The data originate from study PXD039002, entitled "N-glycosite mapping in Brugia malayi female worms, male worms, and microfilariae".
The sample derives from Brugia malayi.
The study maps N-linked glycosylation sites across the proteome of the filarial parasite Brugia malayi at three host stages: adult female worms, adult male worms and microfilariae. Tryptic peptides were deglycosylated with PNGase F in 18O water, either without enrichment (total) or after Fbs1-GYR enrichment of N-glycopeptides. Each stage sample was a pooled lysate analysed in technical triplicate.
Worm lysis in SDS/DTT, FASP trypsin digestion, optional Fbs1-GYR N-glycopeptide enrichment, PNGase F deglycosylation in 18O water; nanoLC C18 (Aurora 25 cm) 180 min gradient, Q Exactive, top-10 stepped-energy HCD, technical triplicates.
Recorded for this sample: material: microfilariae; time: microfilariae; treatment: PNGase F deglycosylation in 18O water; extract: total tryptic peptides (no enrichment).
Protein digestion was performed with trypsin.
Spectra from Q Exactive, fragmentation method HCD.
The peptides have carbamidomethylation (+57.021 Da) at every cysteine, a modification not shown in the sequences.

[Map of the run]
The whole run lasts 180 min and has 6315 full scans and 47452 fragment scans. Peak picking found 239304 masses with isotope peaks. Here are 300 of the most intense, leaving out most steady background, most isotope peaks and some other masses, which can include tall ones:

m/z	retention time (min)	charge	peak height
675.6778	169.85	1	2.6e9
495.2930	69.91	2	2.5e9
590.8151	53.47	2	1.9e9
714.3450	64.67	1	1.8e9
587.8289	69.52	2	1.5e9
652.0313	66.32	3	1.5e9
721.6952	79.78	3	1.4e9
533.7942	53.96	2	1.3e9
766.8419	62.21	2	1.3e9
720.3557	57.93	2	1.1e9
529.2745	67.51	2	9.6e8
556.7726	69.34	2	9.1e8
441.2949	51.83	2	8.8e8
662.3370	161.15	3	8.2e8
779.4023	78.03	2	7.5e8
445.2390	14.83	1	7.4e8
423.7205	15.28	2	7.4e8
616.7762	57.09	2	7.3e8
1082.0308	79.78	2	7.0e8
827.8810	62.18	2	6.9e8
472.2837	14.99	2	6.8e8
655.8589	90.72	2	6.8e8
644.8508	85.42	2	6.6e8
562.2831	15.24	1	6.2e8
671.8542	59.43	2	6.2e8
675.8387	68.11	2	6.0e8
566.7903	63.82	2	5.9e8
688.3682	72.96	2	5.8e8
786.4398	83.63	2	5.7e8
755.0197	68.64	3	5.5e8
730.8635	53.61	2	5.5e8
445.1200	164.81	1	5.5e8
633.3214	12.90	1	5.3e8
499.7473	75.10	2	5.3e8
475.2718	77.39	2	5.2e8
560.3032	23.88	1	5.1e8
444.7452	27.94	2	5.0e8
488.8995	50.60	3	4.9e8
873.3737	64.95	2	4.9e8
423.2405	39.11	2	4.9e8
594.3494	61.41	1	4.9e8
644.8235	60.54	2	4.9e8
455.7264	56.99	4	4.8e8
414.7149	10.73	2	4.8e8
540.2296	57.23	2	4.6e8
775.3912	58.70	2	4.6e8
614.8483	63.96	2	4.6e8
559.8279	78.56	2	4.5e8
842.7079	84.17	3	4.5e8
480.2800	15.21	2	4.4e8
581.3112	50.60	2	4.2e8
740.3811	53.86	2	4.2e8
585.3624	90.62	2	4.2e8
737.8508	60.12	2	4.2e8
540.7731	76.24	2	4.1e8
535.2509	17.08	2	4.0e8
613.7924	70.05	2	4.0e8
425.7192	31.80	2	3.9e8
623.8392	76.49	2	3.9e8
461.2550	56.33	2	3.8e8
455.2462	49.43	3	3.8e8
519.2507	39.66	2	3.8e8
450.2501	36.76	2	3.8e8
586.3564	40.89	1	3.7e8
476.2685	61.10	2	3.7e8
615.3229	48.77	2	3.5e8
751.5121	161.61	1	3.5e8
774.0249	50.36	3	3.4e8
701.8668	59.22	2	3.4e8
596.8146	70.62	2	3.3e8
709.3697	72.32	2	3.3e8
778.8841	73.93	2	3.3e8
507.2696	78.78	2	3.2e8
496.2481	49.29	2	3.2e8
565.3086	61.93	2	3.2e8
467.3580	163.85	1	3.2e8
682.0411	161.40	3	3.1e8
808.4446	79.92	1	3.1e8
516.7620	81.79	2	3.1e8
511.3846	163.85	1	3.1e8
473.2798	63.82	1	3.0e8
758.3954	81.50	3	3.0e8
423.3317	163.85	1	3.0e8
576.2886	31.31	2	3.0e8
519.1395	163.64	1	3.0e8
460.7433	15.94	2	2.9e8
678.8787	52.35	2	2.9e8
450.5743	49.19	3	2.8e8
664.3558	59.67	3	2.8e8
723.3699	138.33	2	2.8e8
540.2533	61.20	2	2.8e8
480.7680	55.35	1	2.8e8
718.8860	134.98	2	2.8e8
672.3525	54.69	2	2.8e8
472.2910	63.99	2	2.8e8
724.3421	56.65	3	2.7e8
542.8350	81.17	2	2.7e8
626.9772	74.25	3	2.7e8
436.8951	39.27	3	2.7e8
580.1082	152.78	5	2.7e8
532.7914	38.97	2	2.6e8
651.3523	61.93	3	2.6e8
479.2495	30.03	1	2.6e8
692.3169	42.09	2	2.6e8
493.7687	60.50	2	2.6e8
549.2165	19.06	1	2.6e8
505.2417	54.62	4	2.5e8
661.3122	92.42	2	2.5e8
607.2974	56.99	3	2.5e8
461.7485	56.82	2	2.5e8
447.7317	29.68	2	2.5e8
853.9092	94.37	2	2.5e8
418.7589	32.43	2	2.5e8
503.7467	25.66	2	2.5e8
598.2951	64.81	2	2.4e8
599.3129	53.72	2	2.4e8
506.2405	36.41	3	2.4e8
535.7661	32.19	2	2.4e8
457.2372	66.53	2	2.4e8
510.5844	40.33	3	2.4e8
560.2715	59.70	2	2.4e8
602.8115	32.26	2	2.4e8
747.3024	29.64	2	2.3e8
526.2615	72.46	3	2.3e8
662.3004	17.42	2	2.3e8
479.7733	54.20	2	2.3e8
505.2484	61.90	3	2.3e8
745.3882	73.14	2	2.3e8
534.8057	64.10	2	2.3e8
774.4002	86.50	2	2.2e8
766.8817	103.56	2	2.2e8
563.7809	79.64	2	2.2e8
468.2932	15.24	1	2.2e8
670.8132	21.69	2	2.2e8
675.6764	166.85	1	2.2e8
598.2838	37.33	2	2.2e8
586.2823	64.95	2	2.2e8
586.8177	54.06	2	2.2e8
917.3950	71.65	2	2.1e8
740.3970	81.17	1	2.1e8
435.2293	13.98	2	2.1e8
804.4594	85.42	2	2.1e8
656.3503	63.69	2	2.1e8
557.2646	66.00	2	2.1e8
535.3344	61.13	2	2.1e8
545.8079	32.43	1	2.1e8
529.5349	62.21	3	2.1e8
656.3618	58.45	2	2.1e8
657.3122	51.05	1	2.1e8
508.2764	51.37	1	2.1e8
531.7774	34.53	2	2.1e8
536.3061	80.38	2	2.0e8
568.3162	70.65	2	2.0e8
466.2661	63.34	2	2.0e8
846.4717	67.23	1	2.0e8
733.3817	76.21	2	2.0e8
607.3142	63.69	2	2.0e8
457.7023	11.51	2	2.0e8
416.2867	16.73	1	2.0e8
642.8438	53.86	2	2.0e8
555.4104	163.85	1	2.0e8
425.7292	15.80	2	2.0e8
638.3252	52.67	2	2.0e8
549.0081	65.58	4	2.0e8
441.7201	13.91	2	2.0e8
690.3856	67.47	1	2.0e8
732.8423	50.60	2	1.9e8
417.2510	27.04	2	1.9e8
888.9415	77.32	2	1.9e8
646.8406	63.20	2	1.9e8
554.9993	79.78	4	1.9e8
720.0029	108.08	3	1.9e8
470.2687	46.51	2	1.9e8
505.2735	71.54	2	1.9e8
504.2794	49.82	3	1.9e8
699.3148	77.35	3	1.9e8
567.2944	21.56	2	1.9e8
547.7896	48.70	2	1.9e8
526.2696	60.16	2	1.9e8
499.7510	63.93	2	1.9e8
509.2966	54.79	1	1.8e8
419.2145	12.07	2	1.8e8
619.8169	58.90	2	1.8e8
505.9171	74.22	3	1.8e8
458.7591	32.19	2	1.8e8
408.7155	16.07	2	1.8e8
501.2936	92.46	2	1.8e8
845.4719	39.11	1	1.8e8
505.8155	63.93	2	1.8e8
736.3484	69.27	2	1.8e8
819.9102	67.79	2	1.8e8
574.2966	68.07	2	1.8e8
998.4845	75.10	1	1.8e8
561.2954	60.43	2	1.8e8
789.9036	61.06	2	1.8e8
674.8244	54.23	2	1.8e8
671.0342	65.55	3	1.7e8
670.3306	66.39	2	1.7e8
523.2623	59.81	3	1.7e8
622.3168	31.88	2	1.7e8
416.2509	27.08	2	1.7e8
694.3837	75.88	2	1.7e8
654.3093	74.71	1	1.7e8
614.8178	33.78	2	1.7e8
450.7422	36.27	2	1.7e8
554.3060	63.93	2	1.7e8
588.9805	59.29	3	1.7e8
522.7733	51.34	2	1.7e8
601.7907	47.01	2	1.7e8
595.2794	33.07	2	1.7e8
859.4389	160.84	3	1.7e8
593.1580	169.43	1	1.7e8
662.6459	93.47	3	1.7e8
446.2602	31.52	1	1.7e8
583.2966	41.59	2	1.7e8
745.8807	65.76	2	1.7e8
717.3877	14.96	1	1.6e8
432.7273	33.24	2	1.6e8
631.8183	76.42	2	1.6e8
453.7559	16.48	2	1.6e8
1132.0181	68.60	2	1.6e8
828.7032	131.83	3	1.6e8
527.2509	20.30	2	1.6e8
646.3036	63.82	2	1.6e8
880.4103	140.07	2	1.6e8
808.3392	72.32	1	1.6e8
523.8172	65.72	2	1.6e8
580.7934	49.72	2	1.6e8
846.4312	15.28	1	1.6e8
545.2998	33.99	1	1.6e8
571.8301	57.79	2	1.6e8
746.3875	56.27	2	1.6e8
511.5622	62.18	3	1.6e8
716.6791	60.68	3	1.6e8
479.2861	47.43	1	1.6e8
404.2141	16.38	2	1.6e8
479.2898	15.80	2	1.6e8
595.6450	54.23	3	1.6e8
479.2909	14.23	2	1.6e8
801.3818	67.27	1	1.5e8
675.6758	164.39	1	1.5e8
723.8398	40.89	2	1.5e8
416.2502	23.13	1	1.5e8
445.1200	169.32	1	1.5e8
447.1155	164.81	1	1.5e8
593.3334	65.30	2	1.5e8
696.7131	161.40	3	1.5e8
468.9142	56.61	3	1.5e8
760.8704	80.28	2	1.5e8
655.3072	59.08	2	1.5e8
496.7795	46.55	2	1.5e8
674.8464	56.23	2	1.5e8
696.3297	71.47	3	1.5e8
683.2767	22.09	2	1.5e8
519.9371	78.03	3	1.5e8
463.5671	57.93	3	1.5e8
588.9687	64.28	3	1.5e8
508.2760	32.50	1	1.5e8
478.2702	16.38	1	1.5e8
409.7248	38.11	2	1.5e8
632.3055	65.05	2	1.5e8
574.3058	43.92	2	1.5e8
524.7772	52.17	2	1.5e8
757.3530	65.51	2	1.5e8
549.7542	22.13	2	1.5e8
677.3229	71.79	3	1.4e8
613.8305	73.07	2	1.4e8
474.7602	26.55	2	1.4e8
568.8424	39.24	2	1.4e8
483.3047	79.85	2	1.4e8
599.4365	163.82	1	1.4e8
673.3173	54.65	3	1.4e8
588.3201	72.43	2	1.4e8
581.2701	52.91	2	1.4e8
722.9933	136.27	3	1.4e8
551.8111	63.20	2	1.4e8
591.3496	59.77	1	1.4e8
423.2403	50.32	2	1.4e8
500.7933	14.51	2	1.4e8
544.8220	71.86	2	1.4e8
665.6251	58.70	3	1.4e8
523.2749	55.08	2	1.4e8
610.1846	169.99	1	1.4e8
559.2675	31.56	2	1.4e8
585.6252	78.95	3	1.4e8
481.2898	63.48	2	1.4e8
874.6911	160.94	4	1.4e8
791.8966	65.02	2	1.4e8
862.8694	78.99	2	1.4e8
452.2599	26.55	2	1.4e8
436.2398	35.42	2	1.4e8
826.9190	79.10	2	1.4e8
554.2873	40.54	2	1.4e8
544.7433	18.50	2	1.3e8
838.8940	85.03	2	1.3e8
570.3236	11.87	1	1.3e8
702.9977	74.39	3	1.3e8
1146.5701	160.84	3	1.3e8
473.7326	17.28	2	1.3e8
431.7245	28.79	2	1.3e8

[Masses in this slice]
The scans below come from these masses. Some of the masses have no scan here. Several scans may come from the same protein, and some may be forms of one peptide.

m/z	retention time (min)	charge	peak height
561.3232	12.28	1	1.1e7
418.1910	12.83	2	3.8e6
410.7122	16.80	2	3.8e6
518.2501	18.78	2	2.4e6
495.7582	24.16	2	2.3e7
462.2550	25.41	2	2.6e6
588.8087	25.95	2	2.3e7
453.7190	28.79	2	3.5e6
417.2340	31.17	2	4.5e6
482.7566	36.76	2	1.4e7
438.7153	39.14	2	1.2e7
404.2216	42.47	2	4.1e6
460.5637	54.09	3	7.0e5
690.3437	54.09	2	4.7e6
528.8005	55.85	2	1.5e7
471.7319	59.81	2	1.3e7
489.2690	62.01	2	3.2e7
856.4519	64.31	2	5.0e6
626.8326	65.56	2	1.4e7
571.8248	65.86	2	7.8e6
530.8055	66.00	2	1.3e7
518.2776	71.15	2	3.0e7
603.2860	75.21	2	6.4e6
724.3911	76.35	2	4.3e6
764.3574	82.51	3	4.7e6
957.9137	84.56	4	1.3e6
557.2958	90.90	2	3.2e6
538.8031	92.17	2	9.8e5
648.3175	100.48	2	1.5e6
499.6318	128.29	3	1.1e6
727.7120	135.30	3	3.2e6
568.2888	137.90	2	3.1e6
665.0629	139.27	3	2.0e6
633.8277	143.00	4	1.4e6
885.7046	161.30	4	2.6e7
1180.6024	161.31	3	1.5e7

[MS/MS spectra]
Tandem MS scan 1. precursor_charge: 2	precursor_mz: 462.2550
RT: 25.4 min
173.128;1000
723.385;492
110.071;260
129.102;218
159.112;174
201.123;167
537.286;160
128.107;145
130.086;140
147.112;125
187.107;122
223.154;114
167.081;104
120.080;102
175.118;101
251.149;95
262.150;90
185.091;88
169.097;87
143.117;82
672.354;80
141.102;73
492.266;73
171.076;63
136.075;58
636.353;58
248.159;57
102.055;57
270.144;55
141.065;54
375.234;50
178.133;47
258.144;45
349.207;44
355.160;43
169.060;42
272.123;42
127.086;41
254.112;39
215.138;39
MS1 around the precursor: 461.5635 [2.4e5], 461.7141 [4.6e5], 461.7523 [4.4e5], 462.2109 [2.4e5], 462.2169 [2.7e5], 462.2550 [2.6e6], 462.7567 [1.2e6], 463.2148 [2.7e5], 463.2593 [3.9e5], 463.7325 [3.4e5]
Rank 1: SISVSTTTK [0.95]
Peak annotations:
173.128: a2
723.385: y7
129.102: y1-H2O
159.112: internal SV-CO
201.123: b2
537.286: y5
130.086: y1-NH3
147.112: y1
187.107: internal SV
169.097: internal SV-H2O
636.353: y6
248.159: y2
270.144: b3-H2O
349.207: y3

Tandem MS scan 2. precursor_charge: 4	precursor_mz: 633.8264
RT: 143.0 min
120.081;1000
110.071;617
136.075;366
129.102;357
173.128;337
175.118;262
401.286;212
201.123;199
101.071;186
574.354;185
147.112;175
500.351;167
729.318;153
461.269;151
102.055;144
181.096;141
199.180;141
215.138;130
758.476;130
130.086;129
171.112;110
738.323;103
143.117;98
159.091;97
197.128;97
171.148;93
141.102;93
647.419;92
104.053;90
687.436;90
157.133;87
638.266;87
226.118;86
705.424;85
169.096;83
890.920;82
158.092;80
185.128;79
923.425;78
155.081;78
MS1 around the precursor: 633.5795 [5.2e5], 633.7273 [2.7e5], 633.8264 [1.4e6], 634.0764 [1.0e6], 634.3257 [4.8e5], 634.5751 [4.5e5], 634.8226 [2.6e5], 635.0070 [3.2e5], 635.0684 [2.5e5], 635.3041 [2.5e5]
Rank 1: DKYDIHCDVEISVAQAILGGTVK picked at isotope +1 [0.90]
Peak annotations:
110.071: imm(H)
136.075: imm(Y)
129.102: y1-H2O
101.071: imm(Q)
574.354: y6
147.112: y1
729.318: b12-H2O(2+)
461.269: y5
102.055: imm(E)
758.476: y8
130.086: y1-NH3
738.323: b12(2+)
687.436: y7
638.266: b10(2+)
226.118: b2-H2O

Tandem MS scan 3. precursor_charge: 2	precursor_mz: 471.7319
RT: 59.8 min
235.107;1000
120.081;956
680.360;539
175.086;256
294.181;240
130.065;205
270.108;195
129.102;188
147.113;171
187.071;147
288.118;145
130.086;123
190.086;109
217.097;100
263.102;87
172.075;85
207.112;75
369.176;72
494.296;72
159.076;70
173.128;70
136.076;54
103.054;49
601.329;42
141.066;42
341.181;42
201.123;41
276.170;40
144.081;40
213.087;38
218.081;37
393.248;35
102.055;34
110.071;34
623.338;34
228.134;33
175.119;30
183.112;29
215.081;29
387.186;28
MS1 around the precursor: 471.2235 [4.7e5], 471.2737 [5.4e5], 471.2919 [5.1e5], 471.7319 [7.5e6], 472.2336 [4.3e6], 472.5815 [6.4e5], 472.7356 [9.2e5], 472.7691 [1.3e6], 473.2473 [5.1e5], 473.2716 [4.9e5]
Rank 1: DFGETVFK [0.99]
Peak annotations:
235.107: a2
120.081: imm(F)
680.360: y6
294.181: y2
270.108: internal GET-H2O
129.102: y1-H2O
147.113: y1
187.071: internal GE
288.118: internal GET
130.086: y1-NH3
263.102: b2
494.296: y4
159.076: internal GE-CO
173.128: internal TV-CO
201.123: internal TV
276.170: y2-H2O
393.248: y3
102.055: imm(E)
623.338: y5
183.112: internal TV-H2O
387.186: internal GETV

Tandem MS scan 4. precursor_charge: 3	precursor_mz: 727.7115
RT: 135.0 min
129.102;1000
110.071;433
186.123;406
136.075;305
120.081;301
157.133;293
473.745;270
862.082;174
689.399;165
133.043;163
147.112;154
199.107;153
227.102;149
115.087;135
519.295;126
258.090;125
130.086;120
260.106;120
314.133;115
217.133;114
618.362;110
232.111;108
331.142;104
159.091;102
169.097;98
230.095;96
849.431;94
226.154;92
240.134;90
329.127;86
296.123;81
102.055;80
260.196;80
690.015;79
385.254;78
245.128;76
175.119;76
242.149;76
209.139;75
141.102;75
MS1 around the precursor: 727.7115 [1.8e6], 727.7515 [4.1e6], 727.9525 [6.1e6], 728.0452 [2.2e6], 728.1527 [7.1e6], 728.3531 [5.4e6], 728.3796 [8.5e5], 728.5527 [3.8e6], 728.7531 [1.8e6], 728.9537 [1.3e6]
Rank 1: IPFEWYLESSSLSEKPLR [0.60]; alternatively none of these [0.40]
Peak annotations:
136.075: imm(Y)
120.081: imm(F)
159.091: imm(W)
102.055: imm(E)
690.015: y17(3+)
385.254: y3
175.119: y1

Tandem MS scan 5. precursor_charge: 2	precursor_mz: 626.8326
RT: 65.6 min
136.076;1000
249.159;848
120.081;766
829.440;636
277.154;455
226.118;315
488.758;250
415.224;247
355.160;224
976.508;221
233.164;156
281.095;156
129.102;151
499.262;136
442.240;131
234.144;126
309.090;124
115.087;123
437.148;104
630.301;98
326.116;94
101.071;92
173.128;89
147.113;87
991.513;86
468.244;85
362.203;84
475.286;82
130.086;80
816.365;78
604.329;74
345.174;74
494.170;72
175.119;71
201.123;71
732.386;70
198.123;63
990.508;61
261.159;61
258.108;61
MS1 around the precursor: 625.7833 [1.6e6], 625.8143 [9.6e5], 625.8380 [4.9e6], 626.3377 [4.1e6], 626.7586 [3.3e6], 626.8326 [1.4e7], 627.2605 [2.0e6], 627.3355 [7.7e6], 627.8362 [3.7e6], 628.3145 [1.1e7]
Rank 1: LYFPQELQSK [0.99]
Peak annotations:
136.076: imm(Y)
249.159: a2
120.081: imm(F)
829.440: y7
277.154: b2
226.118: internal PQ
488.758: y8(2+)
415.224: y7(2+)
355.160: internal PQE
976.508: y8
129.102: y1-H2O
234.144: y2
101.071: imm(Q)
147.113: y1
468.244: internal PQEL
362.203: y3
475.286: y4
130.086: y1-NH3
604.329: y5
345.174: y3-NH3
732.386: y6
198.123: internal PQ-CO
258.108: internal QE

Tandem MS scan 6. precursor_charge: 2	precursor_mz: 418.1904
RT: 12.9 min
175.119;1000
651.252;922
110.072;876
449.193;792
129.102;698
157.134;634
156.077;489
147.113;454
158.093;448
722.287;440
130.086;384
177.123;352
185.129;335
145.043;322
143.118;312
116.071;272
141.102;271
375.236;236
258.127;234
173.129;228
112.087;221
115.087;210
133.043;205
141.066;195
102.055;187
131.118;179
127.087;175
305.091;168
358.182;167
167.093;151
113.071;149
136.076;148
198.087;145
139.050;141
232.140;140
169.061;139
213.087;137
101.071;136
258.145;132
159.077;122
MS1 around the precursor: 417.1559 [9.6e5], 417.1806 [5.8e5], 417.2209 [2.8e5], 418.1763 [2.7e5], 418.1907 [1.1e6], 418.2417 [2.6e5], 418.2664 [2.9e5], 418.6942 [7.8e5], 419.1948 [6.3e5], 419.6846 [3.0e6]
Rank 1: LASDGCGR [0.98]
Peak annotations:
175.119: y1
651.252: y6
449.193: y4
157.134: a2
158.093: y1-NH3
722.287: y7
185.129: b2
112.087: imm(R-NH3)
133.043: imm(C(cam))
232.140: y2

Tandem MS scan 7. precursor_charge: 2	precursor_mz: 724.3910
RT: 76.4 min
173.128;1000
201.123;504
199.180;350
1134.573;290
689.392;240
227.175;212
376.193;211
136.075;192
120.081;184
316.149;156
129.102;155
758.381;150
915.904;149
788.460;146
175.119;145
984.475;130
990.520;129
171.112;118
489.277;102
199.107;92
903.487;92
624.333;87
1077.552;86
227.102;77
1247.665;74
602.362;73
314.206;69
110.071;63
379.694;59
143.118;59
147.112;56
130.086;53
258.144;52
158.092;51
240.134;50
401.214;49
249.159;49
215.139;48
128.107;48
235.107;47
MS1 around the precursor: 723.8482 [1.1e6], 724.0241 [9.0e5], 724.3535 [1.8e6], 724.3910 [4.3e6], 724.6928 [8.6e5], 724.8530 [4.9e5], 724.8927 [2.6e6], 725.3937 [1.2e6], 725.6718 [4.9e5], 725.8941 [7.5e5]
Rank 1: SLLGSSDVSLISNR [0.99]
Peak annotations:
173.128: a2
201.123: b2
199.180: internal LL-CO
1134.573: y11
689.392: y6
227.175: internal LL
376.193: y3
788.460: y7
175.119: y1
990.520: y9
171.112: internal LG
489.277: y4
903.487: y8
624.333: y12(2+)
1077.552: y10
1247.665: y12
602.362: y5
314.206: b3
143.118: internal LG-CO
258.144: internal LGS
158.092: y1-NH3
240.134: internal LGS-H2O

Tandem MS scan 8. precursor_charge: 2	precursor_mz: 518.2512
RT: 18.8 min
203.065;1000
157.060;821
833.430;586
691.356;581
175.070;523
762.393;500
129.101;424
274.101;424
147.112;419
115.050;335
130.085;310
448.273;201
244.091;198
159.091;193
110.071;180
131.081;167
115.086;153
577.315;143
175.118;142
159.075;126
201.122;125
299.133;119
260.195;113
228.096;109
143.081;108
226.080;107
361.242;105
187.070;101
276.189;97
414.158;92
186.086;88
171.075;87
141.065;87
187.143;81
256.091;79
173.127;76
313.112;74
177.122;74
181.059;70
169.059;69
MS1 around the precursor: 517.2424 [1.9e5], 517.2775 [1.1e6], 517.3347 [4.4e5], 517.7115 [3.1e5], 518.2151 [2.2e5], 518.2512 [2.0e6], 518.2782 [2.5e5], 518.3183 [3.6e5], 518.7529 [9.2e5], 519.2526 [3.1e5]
Rank 1: SDAANESTIK [0.99]
Peak annotations:
203.065: b2
833.430: y8
691.356: y6
175.070: a2
762.393: y7
129.101: y1-H2O
274.101: b3
147.112: y1
130.085: y1-NH3
448.273: y4
244.091: internal NE
115.086: internal AA-CO
577.315: y5
159.075: internal DA-CO
260.195: y2
143.081: internal AA
226.080: internal NE-H2O
361.242: y3
187.070: internal DA
186.086: internal AN
256.091: b3-H2O

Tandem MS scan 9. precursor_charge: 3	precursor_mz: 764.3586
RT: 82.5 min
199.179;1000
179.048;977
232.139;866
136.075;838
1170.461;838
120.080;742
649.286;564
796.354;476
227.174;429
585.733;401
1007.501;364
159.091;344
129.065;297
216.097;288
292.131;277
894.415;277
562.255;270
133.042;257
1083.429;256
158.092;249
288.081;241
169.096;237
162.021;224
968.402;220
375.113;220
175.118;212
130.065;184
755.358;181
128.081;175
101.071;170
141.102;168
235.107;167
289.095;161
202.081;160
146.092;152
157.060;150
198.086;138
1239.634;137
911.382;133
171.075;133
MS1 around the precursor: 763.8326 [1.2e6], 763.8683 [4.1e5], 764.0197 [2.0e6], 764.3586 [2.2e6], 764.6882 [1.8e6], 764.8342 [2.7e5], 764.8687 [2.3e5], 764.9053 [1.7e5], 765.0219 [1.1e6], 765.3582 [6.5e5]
Rank 1: LIYSDTSNLISN[Deamidated]GDFSSQDGR picked at isotope +1 [0.90]
Peak annotations:
199.179: a2
232.139: y2
136.075: imm(Y)
1170.461: y11
120.080: imm(F)
649.286: y6
796.354: y7
227.174: b2
585.733: y11(2+)
1007.501: b9
216.097: internal SQ
894.415: b8
562.255: y5
1083.429: y10
158.092: y1-NH3
288.081: internal N[Deamidated]GD
968.402: y9
375.113: internal SN[Deamidated]GD
175.118: y1
101.071: imm(Q)
235.107: internal FS
202.081: internal SN
198.086: internal SQ-H2O
911.382: y8

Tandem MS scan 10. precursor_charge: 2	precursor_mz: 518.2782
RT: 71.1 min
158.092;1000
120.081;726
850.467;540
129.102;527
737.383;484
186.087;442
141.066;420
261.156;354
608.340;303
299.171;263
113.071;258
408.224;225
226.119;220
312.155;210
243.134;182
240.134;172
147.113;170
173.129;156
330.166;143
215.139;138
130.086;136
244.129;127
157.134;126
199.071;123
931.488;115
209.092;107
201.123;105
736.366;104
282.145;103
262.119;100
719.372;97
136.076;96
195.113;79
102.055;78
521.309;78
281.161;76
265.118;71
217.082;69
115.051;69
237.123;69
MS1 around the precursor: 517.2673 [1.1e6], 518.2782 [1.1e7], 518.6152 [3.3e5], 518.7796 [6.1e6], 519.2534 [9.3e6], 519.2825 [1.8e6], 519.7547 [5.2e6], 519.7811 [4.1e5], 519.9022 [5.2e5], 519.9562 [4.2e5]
Rank 1: NALESLFNK [0.99]
Peak annotations:
158.092: a2
120.081: imm(F)
850.467: y7
129.102: y1-H2O
737.383: y6
186.087: b2
261.156: y2
608.340: y5
299.171: b3
408.224: y3
312.155: internal LES-H2O
243.134: internal LE
147.113: y1
173.129: internal SL-CO
330.166: internal LES
215.139: internal LE-CO
130.086: y1-NH3
244.129: y2-NH3
199.071: internal ES-H2O
201.123: internal SL
282.145: b3-NH3
262.119: internal FN
719.372: y6-H2O
102.055: imm(E)
521.309: y4
281.161: b3-H2O
217.082: internal ES

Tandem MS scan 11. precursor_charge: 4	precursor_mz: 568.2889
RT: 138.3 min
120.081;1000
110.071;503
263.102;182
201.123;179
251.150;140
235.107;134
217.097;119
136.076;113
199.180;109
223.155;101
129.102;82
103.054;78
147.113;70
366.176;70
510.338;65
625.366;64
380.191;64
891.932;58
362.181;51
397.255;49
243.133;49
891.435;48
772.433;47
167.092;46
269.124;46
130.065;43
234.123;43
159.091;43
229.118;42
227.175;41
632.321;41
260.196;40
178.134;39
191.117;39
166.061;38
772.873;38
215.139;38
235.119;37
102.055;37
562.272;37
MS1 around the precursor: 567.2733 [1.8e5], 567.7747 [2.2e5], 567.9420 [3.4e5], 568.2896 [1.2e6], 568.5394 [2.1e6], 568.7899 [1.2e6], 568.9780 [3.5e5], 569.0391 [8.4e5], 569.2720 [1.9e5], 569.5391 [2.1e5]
Rank 1: FDLIEIHPGN[Deamidated]ANSSFDIHLK picked at isotope +2 [0.50]; alternatively FDLIEIHPGNAN[Deamidated]SSFDIHLK picked at isotope +2 [0.40]
Peak annotations under the best match:
120.081: imm(F)
110.071: imm(H)
263.102: b2
201.123: internal DL-CO
251.150: internal IH
235.107: a2
199.180: internal LI-CO
223.155: internal IH-CO
129.102: y1-H2O
147.113: y1
366.176: internal DIH
510.338: y4
625.366: y5
380.191: internal EIH
362.181: internal EIH-H2O
397.255: y3
243.133: internal IE
772.433: y6
229.118: internal DL
227.175: internal LI
260.196: y2
215.139: internal IE-CO
235.119: internal HP
102.055: imm(E)

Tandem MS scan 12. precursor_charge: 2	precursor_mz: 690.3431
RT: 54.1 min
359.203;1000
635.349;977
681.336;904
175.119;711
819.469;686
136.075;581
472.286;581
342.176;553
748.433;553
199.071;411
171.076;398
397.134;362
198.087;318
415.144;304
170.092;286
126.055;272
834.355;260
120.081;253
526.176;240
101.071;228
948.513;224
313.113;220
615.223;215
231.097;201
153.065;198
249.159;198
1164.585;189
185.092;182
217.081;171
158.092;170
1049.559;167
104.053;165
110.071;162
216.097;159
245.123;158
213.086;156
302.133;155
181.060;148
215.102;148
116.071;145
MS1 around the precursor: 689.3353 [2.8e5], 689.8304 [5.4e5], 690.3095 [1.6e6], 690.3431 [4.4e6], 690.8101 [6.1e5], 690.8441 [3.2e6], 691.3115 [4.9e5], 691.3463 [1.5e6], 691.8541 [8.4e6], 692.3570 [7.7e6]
Rank 1: QSDTEAIYLPSR [0.99]
Peak annotations:
359.203: y3
635.349: y5
681.336: p-H2O(2+)
175.119: y1
819.469: y7
136.075: imm(Y)
472.286: y4
342.176: y3-NH3
748.433: y6
199.071: b2-NH3
198.087: b2-H2O
415.144: b4-NH3
101.071: a1
948.513: y8
313.113: b3-H2O
615.223: b6-NH3
231.097: internal TE
1164.585: y10
185.092: internal PS
217.081: internal DT
158.092: y1-NH3
1049.559: y9
216.097: b2
245.123: y2-NH3
213.086: internal TE-H2O
302.133: internal TEA

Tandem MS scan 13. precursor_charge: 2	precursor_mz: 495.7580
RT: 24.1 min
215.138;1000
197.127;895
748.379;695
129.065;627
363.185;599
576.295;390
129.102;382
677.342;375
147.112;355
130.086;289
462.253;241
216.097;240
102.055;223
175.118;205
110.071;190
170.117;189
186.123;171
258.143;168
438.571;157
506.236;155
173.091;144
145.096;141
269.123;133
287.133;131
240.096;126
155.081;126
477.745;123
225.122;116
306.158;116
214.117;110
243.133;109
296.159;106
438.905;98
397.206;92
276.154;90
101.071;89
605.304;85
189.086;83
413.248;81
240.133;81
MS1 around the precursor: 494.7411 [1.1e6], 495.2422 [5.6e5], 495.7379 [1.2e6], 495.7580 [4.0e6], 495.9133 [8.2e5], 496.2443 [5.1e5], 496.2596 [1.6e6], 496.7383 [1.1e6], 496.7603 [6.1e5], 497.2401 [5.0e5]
Rank 1: EIATNVSEK [0.99]
Peak annotations:
215.138: a2
748.379: y7
363.185: y3
576.295: y5
129.102: y1-H2O
677.342: y6
147.112: y1
130.086: y1-NH3
462.253: y4
216.097: internal TN
102.055: a1
186.123: internal NV-CO
258.143: y2-H2O
173.091: internal AT
145.096: internal AT-CO
269.123: internal ATN-H2O
287.133: internal ATN
155.081: internal AT-H2O
225.122: b2-H2O
214.117: internal NV
243.133: b2
296.159: b3-H2O
397.206: b4-H2O
276.154: y2

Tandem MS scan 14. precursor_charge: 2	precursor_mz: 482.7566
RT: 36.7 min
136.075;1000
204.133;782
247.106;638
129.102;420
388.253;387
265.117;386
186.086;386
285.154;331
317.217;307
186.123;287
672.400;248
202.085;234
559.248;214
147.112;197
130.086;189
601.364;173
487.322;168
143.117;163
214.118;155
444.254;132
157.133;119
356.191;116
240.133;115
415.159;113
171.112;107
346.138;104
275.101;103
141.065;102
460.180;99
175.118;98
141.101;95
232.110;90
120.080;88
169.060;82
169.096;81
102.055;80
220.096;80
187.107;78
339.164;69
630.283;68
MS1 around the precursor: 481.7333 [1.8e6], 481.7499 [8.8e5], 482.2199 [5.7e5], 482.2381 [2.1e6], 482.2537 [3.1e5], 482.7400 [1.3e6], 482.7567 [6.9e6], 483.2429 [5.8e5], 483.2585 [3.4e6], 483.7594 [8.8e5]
Rank 1: EYANVAIGK [0.99]
Peak annotations:
136.075: imm(Y)
204.133: y2
129.102: y1-H2O
388.253: y4
265.117: a2
186.086: internal AN
285.154: internal ANV
317.217: y3
186.123: y2-H2O
672.400: y7
559.248: b5-H2O
147.112: y1
130.086: y1-NH3
601.364: y6
487.322: y5
143.117: internal VA-CO
214.118: internal NV
356.191: internal ANVA
171.112: internal VA
346.138: b3-H2O
275.101: b2-H2O
460.180: b4-H2O
102.055: a1
187.107: y2-NH3
630.283: b6-H2O

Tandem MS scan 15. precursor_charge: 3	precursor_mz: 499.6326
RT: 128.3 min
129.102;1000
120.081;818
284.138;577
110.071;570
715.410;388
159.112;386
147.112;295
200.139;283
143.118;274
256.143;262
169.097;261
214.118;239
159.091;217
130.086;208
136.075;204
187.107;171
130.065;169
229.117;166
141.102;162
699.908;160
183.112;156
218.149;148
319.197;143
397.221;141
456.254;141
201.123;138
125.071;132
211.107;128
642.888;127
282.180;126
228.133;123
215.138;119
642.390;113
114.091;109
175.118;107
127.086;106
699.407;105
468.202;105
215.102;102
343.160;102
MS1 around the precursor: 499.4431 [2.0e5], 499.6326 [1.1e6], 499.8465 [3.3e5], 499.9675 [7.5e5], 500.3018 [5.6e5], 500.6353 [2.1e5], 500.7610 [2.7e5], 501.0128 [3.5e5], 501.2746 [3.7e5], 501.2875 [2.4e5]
Rank 1: VNLDVLKPWITAK [0.98]
Peak annotations:
129.102: y1-H2O
715.410: y6
147.112: y1
200.139: y2-H2O
214.118: b2
159.091: imm(W)
130.086: y1-NH3
699.908: y12(2+) isotope
218.149: y2
319.197: y3
397.221: internal PWI
201.123: y2-NH3
642.888: y11(2+) isotope
642.390: y11(2+)
699.407: y12(2+)
343.160: internal NLD

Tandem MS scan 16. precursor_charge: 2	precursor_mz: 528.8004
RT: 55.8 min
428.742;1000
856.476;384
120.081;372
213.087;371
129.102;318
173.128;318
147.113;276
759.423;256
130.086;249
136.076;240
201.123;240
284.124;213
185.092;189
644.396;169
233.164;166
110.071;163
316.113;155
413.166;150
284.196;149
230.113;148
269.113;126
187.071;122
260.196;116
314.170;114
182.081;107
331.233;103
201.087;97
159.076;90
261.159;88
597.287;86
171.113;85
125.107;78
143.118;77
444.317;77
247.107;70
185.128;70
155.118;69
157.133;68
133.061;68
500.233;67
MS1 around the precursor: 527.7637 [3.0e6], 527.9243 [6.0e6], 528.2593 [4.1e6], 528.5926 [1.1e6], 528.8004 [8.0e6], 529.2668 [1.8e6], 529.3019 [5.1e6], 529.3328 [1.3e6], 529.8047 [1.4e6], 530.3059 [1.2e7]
Rank 1: LSPDAELALK [0.99]
Peak annotations:
428.742: y8(2+)
856.476: y8
213.087: internal PD
129.102: y1-H2O
173.128: a2
147.113: y1
759.423: y7
130.086: y1-NH3
201.123: b2
284.124: internal PDA
185.092: internal SP
644.396: y6
316.113: internal DAE
413.166: internal PDAE
187.071: internal DA
260.196: y2
314.170: internal AEL
331.233: y3
201.087: internal AE
159.076: internal DA-CO
597.287: internal PDAELA
444.317: y4
185.128: internal LA
157.133: internal LA-CO

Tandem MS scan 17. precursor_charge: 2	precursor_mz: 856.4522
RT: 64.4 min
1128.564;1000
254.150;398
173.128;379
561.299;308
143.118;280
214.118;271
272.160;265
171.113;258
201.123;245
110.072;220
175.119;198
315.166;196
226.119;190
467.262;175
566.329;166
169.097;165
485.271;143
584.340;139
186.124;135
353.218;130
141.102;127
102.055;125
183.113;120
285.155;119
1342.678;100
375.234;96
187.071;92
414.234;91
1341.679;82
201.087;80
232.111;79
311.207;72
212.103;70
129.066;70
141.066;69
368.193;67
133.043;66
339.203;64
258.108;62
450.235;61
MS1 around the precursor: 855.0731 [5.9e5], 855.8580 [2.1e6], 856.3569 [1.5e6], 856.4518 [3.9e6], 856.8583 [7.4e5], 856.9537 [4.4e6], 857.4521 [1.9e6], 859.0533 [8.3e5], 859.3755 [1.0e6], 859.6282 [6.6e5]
Rank 1: AVTVNVPAGINDGETVR [0.99]
Peak annotations:
1128.564: y11
254.150: b3-H2O
173.128: internal VT-CO
561.299: y5
143.118: a2
214.118: internal VN
272.160: b3
171.113: b2
201.123: internal VT
175.119: y1
315.166: internal TVN
226.119: internal PAG
467.262: b5-H2O
566.329: b6-H2O
169.097: internal PA
485.271: b5
584.340: b6
186.124: internal VN-CO
353.218: b4-H2O
141.102: internal PA-CO
102.055: imm(E)
183.113: internal VT-H2O
285.155: internal GIN
1342.678: y13 isotope
375.234: y3
187.071: internal GE
414.234: internal VTVN
1341.679: y13
129.066: internal AG
339.203: internal PAGI

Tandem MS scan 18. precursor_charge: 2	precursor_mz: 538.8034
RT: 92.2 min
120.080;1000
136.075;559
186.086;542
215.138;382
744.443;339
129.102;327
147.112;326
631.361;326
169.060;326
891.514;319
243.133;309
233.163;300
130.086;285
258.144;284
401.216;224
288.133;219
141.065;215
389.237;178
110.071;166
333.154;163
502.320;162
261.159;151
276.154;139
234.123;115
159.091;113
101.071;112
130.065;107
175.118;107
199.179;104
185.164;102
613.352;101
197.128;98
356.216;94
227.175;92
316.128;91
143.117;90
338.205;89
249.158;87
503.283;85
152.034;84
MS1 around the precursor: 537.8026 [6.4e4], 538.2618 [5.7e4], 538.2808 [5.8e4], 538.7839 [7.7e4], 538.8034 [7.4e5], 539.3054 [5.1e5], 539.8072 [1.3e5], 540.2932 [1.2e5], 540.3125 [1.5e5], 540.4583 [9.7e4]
Rank 1: ANFLEILEK [0.99]
Peak annotations:
120.080: imm(F)
186.086: b2
215.138: internal LE-CO
744.443: y6
129.102: y1-H2O
147.112: y1
631.361: y5
169.060: b2-NH3
891.514: y7
243.133: internal LE
233.163: internal FL-CO
130.086: y1-NH3
258.144: y2-H2O
389.237: y3
333.154: b3
502.320: y4
261.159: internal FL
276.154: y2
199.179: internal IL-CO
613.352: y5-H2O
356.216: internal LEI
227.175: internal IL
316.128: b3-NH3
338.205: internal LEI-H2O
503.283: y8(2+)

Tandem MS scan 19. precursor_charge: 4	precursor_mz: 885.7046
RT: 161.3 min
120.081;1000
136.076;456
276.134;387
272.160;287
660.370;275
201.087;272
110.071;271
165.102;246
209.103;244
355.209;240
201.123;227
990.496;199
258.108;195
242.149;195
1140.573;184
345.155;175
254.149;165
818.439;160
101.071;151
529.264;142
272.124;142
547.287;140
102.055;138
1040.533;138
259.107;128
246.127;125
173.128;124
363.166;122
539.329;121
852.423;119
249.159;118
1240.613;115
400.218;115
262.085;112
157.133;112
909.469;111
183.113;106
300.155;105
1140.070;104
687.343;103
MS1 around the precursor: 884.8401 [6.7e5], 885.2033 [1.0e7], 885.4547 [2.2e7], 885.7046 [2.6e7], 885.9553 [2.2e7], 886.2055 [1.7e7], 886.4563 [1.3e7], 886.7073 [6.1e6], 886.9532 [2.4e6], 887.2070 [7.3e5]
Rank 1: FQSLAISALQEAAEVYLTCLFEDTNLAAIHAK picked at isotope +2 [0.90]
Peak annotations:
120.081: imm(F)
136.076: imm(Y)
276.134: b2
272.160: internal SLA
660.370: b6
201.087: internal EA
110.071: imm(H)
209.103: internal HA
355.209: y3
201.123: y2-NH3
990.496: y17(2+)
258.108: internal QE
242.149: internal LQ
1140.573: y20(2+) isotope
345.155: b3-H2O
254.149: internal SLA-H2O
818.439: b8
101.071: imm(Q)
272.124: internal EAA
547.287: b5
102.055: imm(E)
259.107: b2-NH3
363.166: b3
539.329: y5
852.423: y15(2+)
400.218: internal QSLA
262.085: internal TC
300.155: internal AEV
1140.070: y20(2+)

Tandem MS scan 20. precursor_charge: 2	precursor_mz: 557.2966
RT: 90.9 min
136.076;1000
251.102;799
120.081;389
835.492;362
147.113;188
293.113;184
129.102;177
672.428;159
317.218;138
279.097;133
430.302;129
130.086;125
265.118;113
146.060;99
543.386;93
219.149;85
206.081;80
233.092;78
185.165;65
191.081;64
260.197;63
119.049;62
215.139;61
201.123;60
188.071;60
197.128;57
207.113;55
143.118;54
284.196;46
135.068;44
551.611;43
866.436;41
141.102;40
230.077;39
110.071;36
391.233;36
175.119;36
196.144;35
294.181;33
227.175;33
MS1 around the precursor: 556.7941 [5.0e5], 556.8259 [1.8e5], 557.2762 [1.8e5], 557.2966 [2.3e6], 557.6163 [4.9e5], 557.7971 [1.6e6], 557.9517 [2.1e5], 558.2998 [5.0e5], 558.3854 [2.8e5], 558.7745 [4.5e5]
Rank 1: DYYEILGLK [0.99]
Peak annotations:
136.076: imm(Y)
251.102: a2
835.492: y7
147.113: y1
293.113: internal YE
129.102: y1-H2O
672.428: y6
317.218: y3
279.097: b2
430.302: y4
130.086: y1-NH3
265.118: internal YE-CO
543.386: y5
260.197: y2
284.196: internal ILG
227.175: internal IL

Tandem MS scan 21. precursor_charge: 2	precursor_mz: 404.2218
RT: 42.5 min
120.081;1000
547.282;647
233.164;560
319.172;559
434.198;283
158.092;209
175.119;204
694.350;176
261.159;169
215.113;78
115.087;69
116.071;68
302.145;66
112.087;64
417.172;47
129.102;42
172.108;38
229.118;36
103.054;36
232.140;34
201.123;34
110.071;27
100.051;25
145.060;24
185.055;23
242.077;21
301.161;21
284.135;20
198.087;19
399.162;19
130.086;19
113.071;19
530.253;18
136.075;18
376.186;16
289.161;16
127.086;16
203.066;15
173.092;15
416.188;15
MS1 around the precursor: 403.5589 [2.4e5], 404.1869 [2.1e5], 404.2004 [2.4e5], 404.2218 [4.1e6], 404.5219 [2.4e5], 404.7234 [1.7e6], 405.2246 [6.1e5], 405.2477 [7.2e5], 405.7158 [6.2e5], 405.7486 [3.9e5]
Rank 1: LFIDSGR [0.98]
Peak annotations:
120.081: imm(F)
547.282: y5
233.164: a2
319.172: y3
434.198: y4
158.092: y1-NH3
175.119: y1
694.350: y6
261.159: b2
215.113: y2-NH3
302.145: y3-NH3
112.087: imm(R-NH3)
417.172: y4-NH3
229.118: internal ID
232.140: y2
201.123: internal ID-CO
145.060: internal SG
185.055: internal DS-H2O
301.161: y3-H2O
530.253: y5-NH3
376.186: internal FID
203.066: internal DS
416.188: y4-H2O

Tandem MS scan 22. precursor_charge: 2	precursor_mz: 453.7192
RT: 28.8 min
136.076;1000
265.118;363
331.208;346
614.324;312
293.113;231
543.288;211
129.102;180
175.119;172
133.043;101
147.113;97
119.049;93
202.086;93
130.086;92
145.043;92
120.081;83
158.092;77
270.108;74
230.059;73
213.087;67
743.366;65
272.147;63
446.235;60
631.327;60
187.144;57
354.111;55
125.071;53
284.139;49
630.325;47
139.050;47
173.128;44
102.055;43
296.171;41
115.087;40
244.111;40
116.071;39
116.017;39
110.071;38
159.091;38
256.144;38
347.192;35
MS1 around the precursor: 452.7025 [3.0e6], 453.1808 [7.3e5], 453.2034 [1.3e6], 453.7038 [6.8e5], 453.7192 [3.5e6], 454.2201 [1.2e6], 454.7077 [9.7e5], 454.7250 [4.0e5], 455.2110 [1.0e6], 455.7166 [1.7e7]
Rank 1: YEAPDGVR [0.99]
Peak annotations:
136.076: imm(Y)
265.118: a2
331.208: y3
614.324: y6
293.113: b2
543.288: y5
175.119: y1
158.092: y1-NH3
270.108: internal PDG
213.087: internal PD
743.366: y7
272.147: y5(2+)
446.235: y4
102.055: imm(E)

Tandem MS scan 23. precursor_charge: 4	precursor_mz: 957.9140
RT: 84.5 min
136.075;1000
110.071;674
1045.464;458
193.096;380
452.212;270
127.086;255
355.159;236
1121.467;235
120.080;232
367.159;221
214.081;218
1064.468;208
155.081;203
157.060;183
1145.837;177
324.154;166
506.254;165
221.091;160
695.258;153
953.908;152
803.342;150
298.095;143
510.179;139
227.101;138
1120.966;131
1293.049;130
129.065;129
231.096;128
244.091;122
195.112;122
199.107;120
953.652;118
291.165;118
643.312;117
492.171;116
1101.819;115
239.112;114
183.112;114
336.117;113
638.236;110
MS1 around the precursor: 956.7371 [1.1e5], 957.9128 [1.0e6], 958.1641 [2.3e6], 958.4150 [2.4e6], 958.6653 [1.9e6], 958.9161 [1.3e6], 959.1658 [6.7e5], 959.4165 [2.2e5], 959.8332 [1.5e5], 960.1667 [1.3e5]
Rank 1: SSGYDQGPPEQVTEIGYFTHTCEDDIVCHNTSGK [0.60]; alternatively none of these [0.40]
Peak annotations:
136.075: imm(Y)
110.071: imm(H)
1045.464: y27(3+)
193.096: internal GY-CO
452.212: internal PPEQ
127.086: internal GP-CO
355.159: internal PEQ
1121.467: y19(2+) isotope
120.080: imm(F)
214.081: b3-H2O
1064.468: y28(3+)
155.081: internal GP
157.060: b2-H2O
324.154: internal PPE
506.254: y5
221.091: internal GY
695.258: b7
953.908: p-NH3(4+) isotope
803.342: y7
298.095: internal CH
510.179: b5
227.101: internal PE
1120.966: y19(2+)
231.096: internal TE
244.091: internal DQ
195.112: internal PP
199.107: internal PE-CO
953.652: p-NH3(4+)
291.165: y3
643.312: y6
492.171: b5-H2O
239.112: internal TH
336.117: internal GYD
638.236: b6

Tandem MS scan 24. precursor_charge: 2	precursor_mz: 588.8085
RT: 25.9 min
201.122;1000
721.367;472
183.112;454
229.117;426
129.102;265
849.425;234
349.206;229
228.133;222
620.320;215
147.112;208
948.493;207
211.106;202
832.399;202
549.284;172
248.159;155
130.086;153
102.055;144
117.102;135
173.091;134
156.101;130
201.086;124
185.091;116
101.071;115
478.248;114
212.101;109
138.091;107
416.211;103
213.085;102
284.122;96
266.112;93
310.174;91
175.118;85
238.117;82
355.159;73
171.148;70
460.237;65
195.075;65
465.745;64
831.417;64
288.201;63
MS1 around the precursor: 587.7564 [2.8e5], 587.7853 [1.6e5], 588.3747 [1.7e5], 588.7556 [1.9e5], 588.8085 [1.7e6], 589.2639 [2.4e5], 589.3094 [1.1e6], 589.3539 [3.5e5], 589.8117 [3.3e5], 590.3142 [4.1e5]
Rank 1: EVVQTAAETTK [0.99]
Peak annotations:
201.122: a2
721.367: y7
229.117: b2
129.102: y1-H2O
849.425: y8
349.206: y3
228.133: internal VQ
620.320: y6
147.112: y1
948.493: y9
211.106: b2-H2O
832.399: y8-NH3
549.284: y5
248.159: y2
130.086: y1-NH3
102.055: a1
173.091: internal TA
201.086: internal AE
101.071: imm(Q)
478.248: y4
416.211: y8-H2O(2+)
310.174: b3-H2O
460.237: y4-H2O
465.745: y9-H2O(2+)
831.417: y8-H2O

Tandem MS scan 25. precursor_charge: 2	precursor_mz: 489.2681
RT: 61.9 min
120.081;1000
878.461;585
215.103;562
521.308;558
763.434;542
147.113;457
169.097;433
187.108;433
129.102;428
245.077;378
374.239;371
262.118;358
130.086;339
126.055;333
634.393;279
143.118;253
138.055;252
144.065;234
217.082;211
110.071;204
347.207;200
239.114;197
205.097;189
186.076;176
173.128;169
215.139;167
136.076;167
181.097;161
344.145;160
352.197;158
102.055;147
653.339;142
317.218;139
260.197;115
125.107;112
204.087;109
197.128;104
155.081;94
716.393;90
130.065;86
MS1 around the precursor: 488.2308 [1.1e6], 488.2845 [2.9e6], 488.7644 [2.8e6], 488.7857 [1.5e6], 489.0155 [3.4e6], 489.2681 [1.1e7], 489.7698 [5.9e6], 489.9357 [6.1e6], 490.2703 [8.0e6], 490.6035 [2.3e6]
Rank 1: VDEIFGGIK [0.99]
Peak annotations:
120.081: imm(F)
878.461: y8
215.103: b2
521.308: y5
763.434: y7
147.113: y1
187.108: a2
129.102: y1-H2O
245.077: internal DE
374.239: y4
262.118: internal FGG
130.086: y1-NH3
634.393: y6
217.082: internal DE-CO
205.097: internal FG
344.145: b3
102.055: imm(E)
317.218: y3
260.197: y2

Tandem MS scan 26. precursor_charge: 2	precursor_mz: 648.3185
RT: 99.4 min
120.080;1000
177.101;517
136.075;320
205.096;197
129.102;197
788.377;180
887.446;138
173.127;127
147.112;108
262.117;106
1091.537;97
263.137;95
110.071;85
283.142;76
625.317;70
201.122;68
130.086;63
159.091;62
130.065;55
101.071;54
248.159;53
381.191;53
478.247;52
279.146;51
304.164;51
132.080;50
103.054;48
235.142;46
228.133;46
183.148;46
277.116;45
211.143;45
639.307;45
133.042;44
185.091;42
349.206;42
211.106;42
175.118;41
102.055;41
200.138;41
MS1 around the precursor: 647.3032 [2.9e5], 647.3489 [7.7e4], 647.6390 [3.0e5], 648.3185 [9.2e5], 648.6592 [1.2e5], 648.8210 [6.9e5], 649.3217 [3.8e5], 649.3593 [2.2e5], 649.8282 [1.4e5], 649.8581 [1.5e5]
Rank 1: GFGFVYFETTK [0.99]
Peak annotations:
120.080: imm(F)
177.101: a2
136.075: imm(Y)
205.096: b2
129.102: y1-H2O
788.377: y6
887.446: y7
147.112: y1
262.117: b3
1091.537: y9
263.137: internal VY
625.317: y5
130.086: y1-NH3
248.159: y2
478.247: y4
304.164: internal GFV
235.142: internal VY-CO
277.116: internal FE
639.307: p-H2O(2+)
349.206: y3
102.055: imm(E)

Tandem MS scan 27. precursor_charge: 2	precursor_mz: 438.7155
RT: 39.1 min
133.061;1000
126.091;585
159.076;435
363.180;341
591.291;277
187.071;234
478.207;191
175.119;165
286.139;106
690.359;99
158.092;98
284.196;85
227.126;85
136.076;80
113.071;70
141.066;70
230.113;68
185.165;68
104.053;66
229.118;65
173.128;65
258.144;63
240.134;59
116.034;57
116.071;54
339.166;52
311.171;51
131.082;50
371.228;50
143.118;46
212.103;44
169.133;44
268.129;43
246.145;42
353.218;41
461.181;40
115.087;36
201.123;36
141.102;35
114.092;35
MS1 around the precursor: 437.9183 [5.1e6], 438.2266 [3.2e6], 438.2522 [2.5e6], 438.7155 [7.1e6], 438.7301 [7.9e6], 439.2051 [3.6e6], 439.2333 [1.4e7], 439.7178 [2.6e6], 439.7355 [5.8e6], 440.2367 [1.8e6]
Rank 1: DAVIDGMR [0.99]
Peak annotations:
159.076: a2
363.180: y3
591.291: y5
187.071: b2
478.207: y4
175.119: y1
286.139: b3
690.359: y6
158.092: y1-NH3
284.196: internal AVI
104.053: imm(M)
229.118: internal ID
258.144: a3
268.129: b3-H2O
461.181: y4-NH3
201.123: internal ID-CO

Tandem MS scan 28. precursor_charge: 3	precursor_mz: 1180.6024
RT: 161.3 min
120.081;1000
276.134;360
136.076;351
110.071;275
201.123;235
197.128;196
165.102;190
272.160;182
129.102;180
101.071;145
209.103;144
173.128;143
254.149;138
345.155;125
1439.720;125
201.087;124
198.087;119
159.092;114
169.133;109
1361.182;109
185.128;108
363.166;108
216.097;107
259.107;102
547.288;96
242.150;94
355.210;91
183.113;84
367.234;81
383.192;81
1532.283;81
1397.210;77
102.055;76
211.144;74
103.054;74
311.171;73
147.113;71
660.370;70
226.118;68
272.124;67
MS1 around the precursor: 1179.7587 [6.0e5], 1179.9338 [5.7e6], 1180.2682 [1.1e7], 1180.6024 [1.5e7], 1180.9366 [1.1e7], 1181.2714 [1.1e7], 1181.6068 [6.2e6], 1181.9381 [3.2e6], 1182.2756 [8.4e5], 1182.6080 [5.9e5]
Rank 1: FQSLAISALQEAAEVYLTCLFEDTNLAAIHAK picked at isotope +2 [0.55]; alternatively none of these [0.45]
Peak annotations:
120.081: imm(F)
276.134: b2
136.076: imm(Y)
110.071: imm(H)
201.123: y2-NH3
272.160: internal SLA
129.102: y1-H2O
101.071: imm(Q)
209.103: internal HA
254.149: internal SLA-H2O
345.155: b3-H2O
1439.720: y26(2+)
201.087: internal EA
198.087: internal QS-H2O
185.128: internal LA
363.166: b3
216.097: internal QS
259.107: b2-NH3
547.288: b5
242.150: internal LQ
355.210: y3
102.055: imm(E)
147.113: y1
660.370: b6
272.124: internal EAA

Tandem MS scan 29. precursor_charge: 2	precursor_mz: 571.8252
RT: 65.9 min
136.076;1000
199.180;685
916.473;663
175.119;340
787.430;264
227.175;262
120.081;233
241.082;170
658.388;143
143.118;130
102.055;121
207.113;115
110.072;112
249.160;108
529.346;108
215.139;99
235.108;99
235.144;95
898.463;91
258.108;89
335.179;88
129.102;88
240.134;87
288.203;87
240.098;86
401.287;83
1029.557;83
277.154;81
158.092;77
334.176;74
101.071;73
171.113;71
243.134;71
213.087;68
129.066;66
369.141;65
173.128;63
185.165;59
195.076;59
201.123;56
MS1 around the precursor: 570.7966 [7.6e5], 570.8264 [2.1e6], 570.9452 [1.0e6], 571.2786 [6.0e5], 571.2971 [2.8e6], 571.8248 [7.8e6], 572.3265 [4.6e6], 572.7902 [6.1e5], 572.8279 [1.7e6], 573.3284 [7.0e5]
Rank 1: LLEEEQLLR [0.99]
Peak annotations:
199.180: a2
916.473: y7
175.119: y1
787.430: y6
227.175: b2
658.388: y5
102.055: imm(E)
529.346: y4
215.139: internal LE-CO
898.463: y7-H2O
258.108: internal EQ
288.203: y2
240.098: internal EQ-H2O
401.287: y3
1029.557: y8
158.092: y1-NH3
101.071: imm(Q)
243.134: internal LE

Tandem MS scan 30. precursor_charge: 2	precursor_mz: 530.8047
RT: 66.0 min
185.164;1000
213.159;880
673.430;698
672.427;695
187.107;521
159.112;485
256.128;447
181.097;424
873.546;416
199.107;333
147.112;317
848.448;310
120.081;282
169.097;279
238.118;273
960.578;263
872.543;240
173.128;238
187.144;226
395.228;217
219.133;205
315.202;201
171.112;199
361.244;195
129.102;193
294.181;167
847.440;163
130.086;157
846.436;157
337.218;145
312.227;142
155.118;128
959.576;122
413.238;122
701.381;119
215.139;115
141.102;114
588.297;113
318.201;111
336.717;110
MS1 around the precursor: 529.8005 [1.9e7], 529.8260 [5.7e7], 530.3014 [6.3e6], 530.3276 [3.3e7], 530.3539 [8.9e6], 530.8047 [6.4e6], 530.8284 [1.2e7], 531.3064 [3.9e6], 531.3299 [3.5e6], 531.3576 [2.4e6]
Rank 1: VLFLDASPAK [0.99]
Peak annotations:
185.164: a2
213.159: b2
256.128: internal ASP
147.112: y1
848.448: y8
120.081: imm(F)
238.118: internal ASP-H2O
315.202: y3
129.102: y1-H2O
130.086: y1-NH3
701.381: y7
588.297: y6

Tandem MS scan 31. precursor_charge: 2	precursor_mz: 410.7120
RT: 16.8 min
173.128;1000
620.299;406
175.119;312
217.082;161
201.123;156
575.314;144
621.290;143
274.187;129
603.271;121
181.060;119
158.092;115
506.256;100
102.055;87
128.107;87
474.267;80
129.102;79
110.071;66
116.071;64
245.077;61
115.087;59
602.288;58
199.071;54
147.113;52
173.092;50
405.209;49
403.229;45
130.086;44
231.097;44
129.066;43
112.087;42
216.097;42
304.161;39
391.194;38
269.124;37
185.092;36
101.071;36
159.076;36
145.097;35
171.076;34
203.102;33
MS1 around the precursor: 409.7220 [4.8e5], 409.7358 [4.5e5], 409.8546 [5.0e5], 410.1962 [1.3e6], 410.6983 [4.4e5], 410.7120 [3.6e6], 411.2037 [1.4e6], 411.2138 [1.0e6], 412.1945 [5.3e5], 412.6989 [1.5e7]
Rank 1: SLNTTER [0.90]
Peak annotations:
173.128: a2
620.299: y5
175.119: y1
201.123: b2
603.271: y5-NH3
158.092: y1-NH3
506.256: y4
102.055: imm(E)
602.288: y5-H2O
405.209: y3
231.097: internal TE
112.087: imm(R-NH3)
216.097: internal NT
304.161: y2
185.092: internal TT-H2O
203.102: internal TT

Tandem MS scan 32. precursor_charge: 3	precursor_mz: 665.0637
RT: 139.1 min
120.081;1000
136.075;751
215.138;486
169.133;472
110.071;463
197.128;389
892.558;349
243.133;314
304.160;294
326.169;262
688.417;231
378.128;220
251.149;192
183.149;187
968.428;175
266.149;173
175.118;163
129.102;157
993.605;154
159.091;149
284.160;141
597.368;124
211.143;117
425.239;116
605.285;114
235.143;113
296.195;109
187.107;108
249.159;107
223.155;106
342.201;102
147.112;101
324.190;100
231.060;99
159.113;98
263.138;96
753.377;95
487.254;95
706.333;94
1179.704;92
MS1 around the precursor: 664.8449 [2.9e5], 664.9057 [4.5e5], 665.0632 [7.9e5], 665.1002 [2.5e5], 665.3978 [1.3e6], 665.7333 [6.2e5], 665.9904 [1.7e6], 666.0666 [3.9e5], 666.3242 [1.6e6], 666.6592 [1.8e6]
Rank 1: ELVYLPVSVTPVVSLHLK [0.90]
Peak annotations:
136.075: imm(Y)
215.138: a2
110.071: imm(H)
892.558: y8
243.133: b2
688.417: y13(2+)
266.149: internal PVS-H2O
129.102: y1-H2O
993.605: y9
284.160: internal PVS
597.368: y5
296.195: internal PVV
342.201: b3
147.112: y1
324.190: b3-H2O
487.254: b4-H2O
1179.704: y11
Probable co-eluting peptide: DDFIPLDVIDFTSVDER (3+, m/z 665.99): y1 175.118, b2 231.060, y2 304.160, b3 378.128, y5 605.285, y6 706.333, y8 968.428

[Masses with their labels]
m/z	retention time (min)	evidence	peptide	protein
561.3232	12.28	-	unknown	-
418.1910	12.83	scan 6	LASDGCGR	bma-npp-12
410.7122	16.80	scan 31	SLNTTER	Bm2855, isoform a (A0A0J9XKN9)
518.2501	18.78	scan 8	SDAANESTIK	Bm12920 (A0A1I9G623)
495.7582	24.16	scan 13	EIATNVSEK	Bm12920 (A0A1I9G623)
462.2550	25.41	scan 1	SISVSTTTK	bma-npp-12
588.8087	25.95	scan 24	EVVQTAAETTK	Variable large protein (A0A4E9FSQ6)
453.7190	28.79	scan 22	YEAPDGVR	bma-npp-12
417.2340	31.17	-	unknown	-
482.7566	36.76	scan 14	EYANVAIGK	Variable large protein (A0A4E9FSQ6)
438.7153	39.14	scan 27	DAVIDGMR	Bm2855, isoform a (A0A0J9XKN9)
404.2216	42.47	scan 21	LFIDSGR	H/ACA ribonucleoprotein complex subunit (A0A0H5SCX0)
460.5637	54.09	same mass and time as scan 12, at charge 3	QSDTEAIYLPSR	bma-npp-12
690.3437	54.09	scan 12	QSDTEAIYLPSR	bma-npp-12
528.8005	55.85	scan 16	LSPDAELALK	bma-npp-12
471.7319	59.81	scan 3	DFGETVFK	bma-npp-12
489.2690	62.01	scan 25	VDEIFGGIK	H/ACA ribonucleoprotein complex subunit (A0A0H5SCX0)
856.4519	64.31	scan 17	AVTVNVPAGINDGETVR	Bma-dnj-10
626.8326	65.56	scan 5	LYFPQELQSK	bma-npp-12
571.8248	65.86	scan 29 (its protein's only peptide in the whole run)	LLEEEQLLR	bma-jph-1 (rests on one peptide)
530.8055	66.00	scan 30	VLFLDASPAK	bma-npp-12
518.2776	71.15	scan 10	NALESLFNK	Variable large protein (A0A4E9FSQ6)
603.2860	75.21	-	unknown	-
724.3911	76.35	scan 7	SLLGSSDVSLISNR	bma-npp-12
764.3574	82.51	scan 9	LIYSDTSNLISN[Deamidated]GDFSSQDGR picked at isotope +1	bma-npp-12
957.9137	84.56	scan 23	SSGYDQGPPEQVTEIGYFTHTCEDDIVCHNTSGK (uncertain)	H/ACA ribonucleoprotein complex subunit (A0A0H5SCX0), if the peptide is right
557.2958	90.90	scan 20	DYYEILGLK	Bma-dnj-10
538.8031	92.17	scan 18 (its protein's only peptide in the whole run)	ANFLEILEK	BMA-HUM-4 (A0A8L7T609) (rests on one peptide)
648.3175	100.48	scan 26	GFGFVYFETTK	Bm2855, isoform a (A0A0J9XKN9)
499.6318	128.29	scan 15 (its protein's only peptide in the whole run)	VNLDVLKPWITAK	Bma-rsr-1 (rests on one peptide)
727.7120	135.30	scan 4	IPFEWYLESSSLSEKPLR (uncertain)	bma-npp-12, if the peptide is right
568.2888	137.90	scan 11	FDLIEIHPGN[Deamidated]ANSSFDIHLK picked at isotope +2 (uncertain)	bma-npp-12
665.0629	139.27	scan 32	ELVYLPVSVTPVVSLHLK	bma-npp-12
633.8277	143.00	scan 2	DKYDIHCDVEISVAQAILGGTVK picked at isotope +1	Bma-dnj-10
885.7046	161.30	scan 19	FQSLAISALQEAAEVYLTCLFEDTNLAAIHAK picked at isotope +2	Bm12920 (A0A1I9G623)
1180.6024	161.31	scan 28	FQSLAISALQEAAEVYLTCLFEDTNLAAIHAK picked at isotope +2 (uncertain)	Bm12920 (A0A1I9G623), if the peptide is right

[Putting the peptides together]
- Scans 1, 3, 5, 6, 7, 9, 11, 12, 16, 22, 30 and 32: 12 peptides of BMA-NPP-12 (bma-npp-12, A0A0H5S8B8). These scans cover residues 119-137, 182-189, 263-274, 572-579, 659-679, 832-841, 1238-1247, 1298-1315, 1363-1390 and 1801-1814 of its 1845 residues. Scan 4 may belong here too.
- Scans 2, 17 and 20: 3 peptides of BMA-DNJ-10, isoform g (Bma-dnj-10, A0A1I9G4K9). These scans cover residues 75-83, 296-312 and 335-357 of its 501 residues.
- Scans 8, 13 and 19: 3 peptides of Bm12920 (Bm1_49345, A0A1I9G623). These scans cover residues 37-46, 82-90 and 96-127 of its 151 residues. Scan 28 may belong here too.
- Scans 10, 14 and 24: 3 peptides of Variable large protein (Bm17707, A0A4E9FSQ6). These scans cover residues 10-18 and 21-40 of its 80 residues.
- Scans 21 and 25: 2 peptides of H/ACA ribonucleoprotein complex subunit (Bm6988, A0A0H5SCX0). These scans cover residues 84-92 and 115-121 of its 236 residues. Scan 23 may belong here too.
- Scans 26, 27 and 31: 3 peptides of Bm2855, isoform a (Bm2855, A0A0J9XKN9). These scans cover residues 167-173, 201-211 and 222-229 of its 242 residues.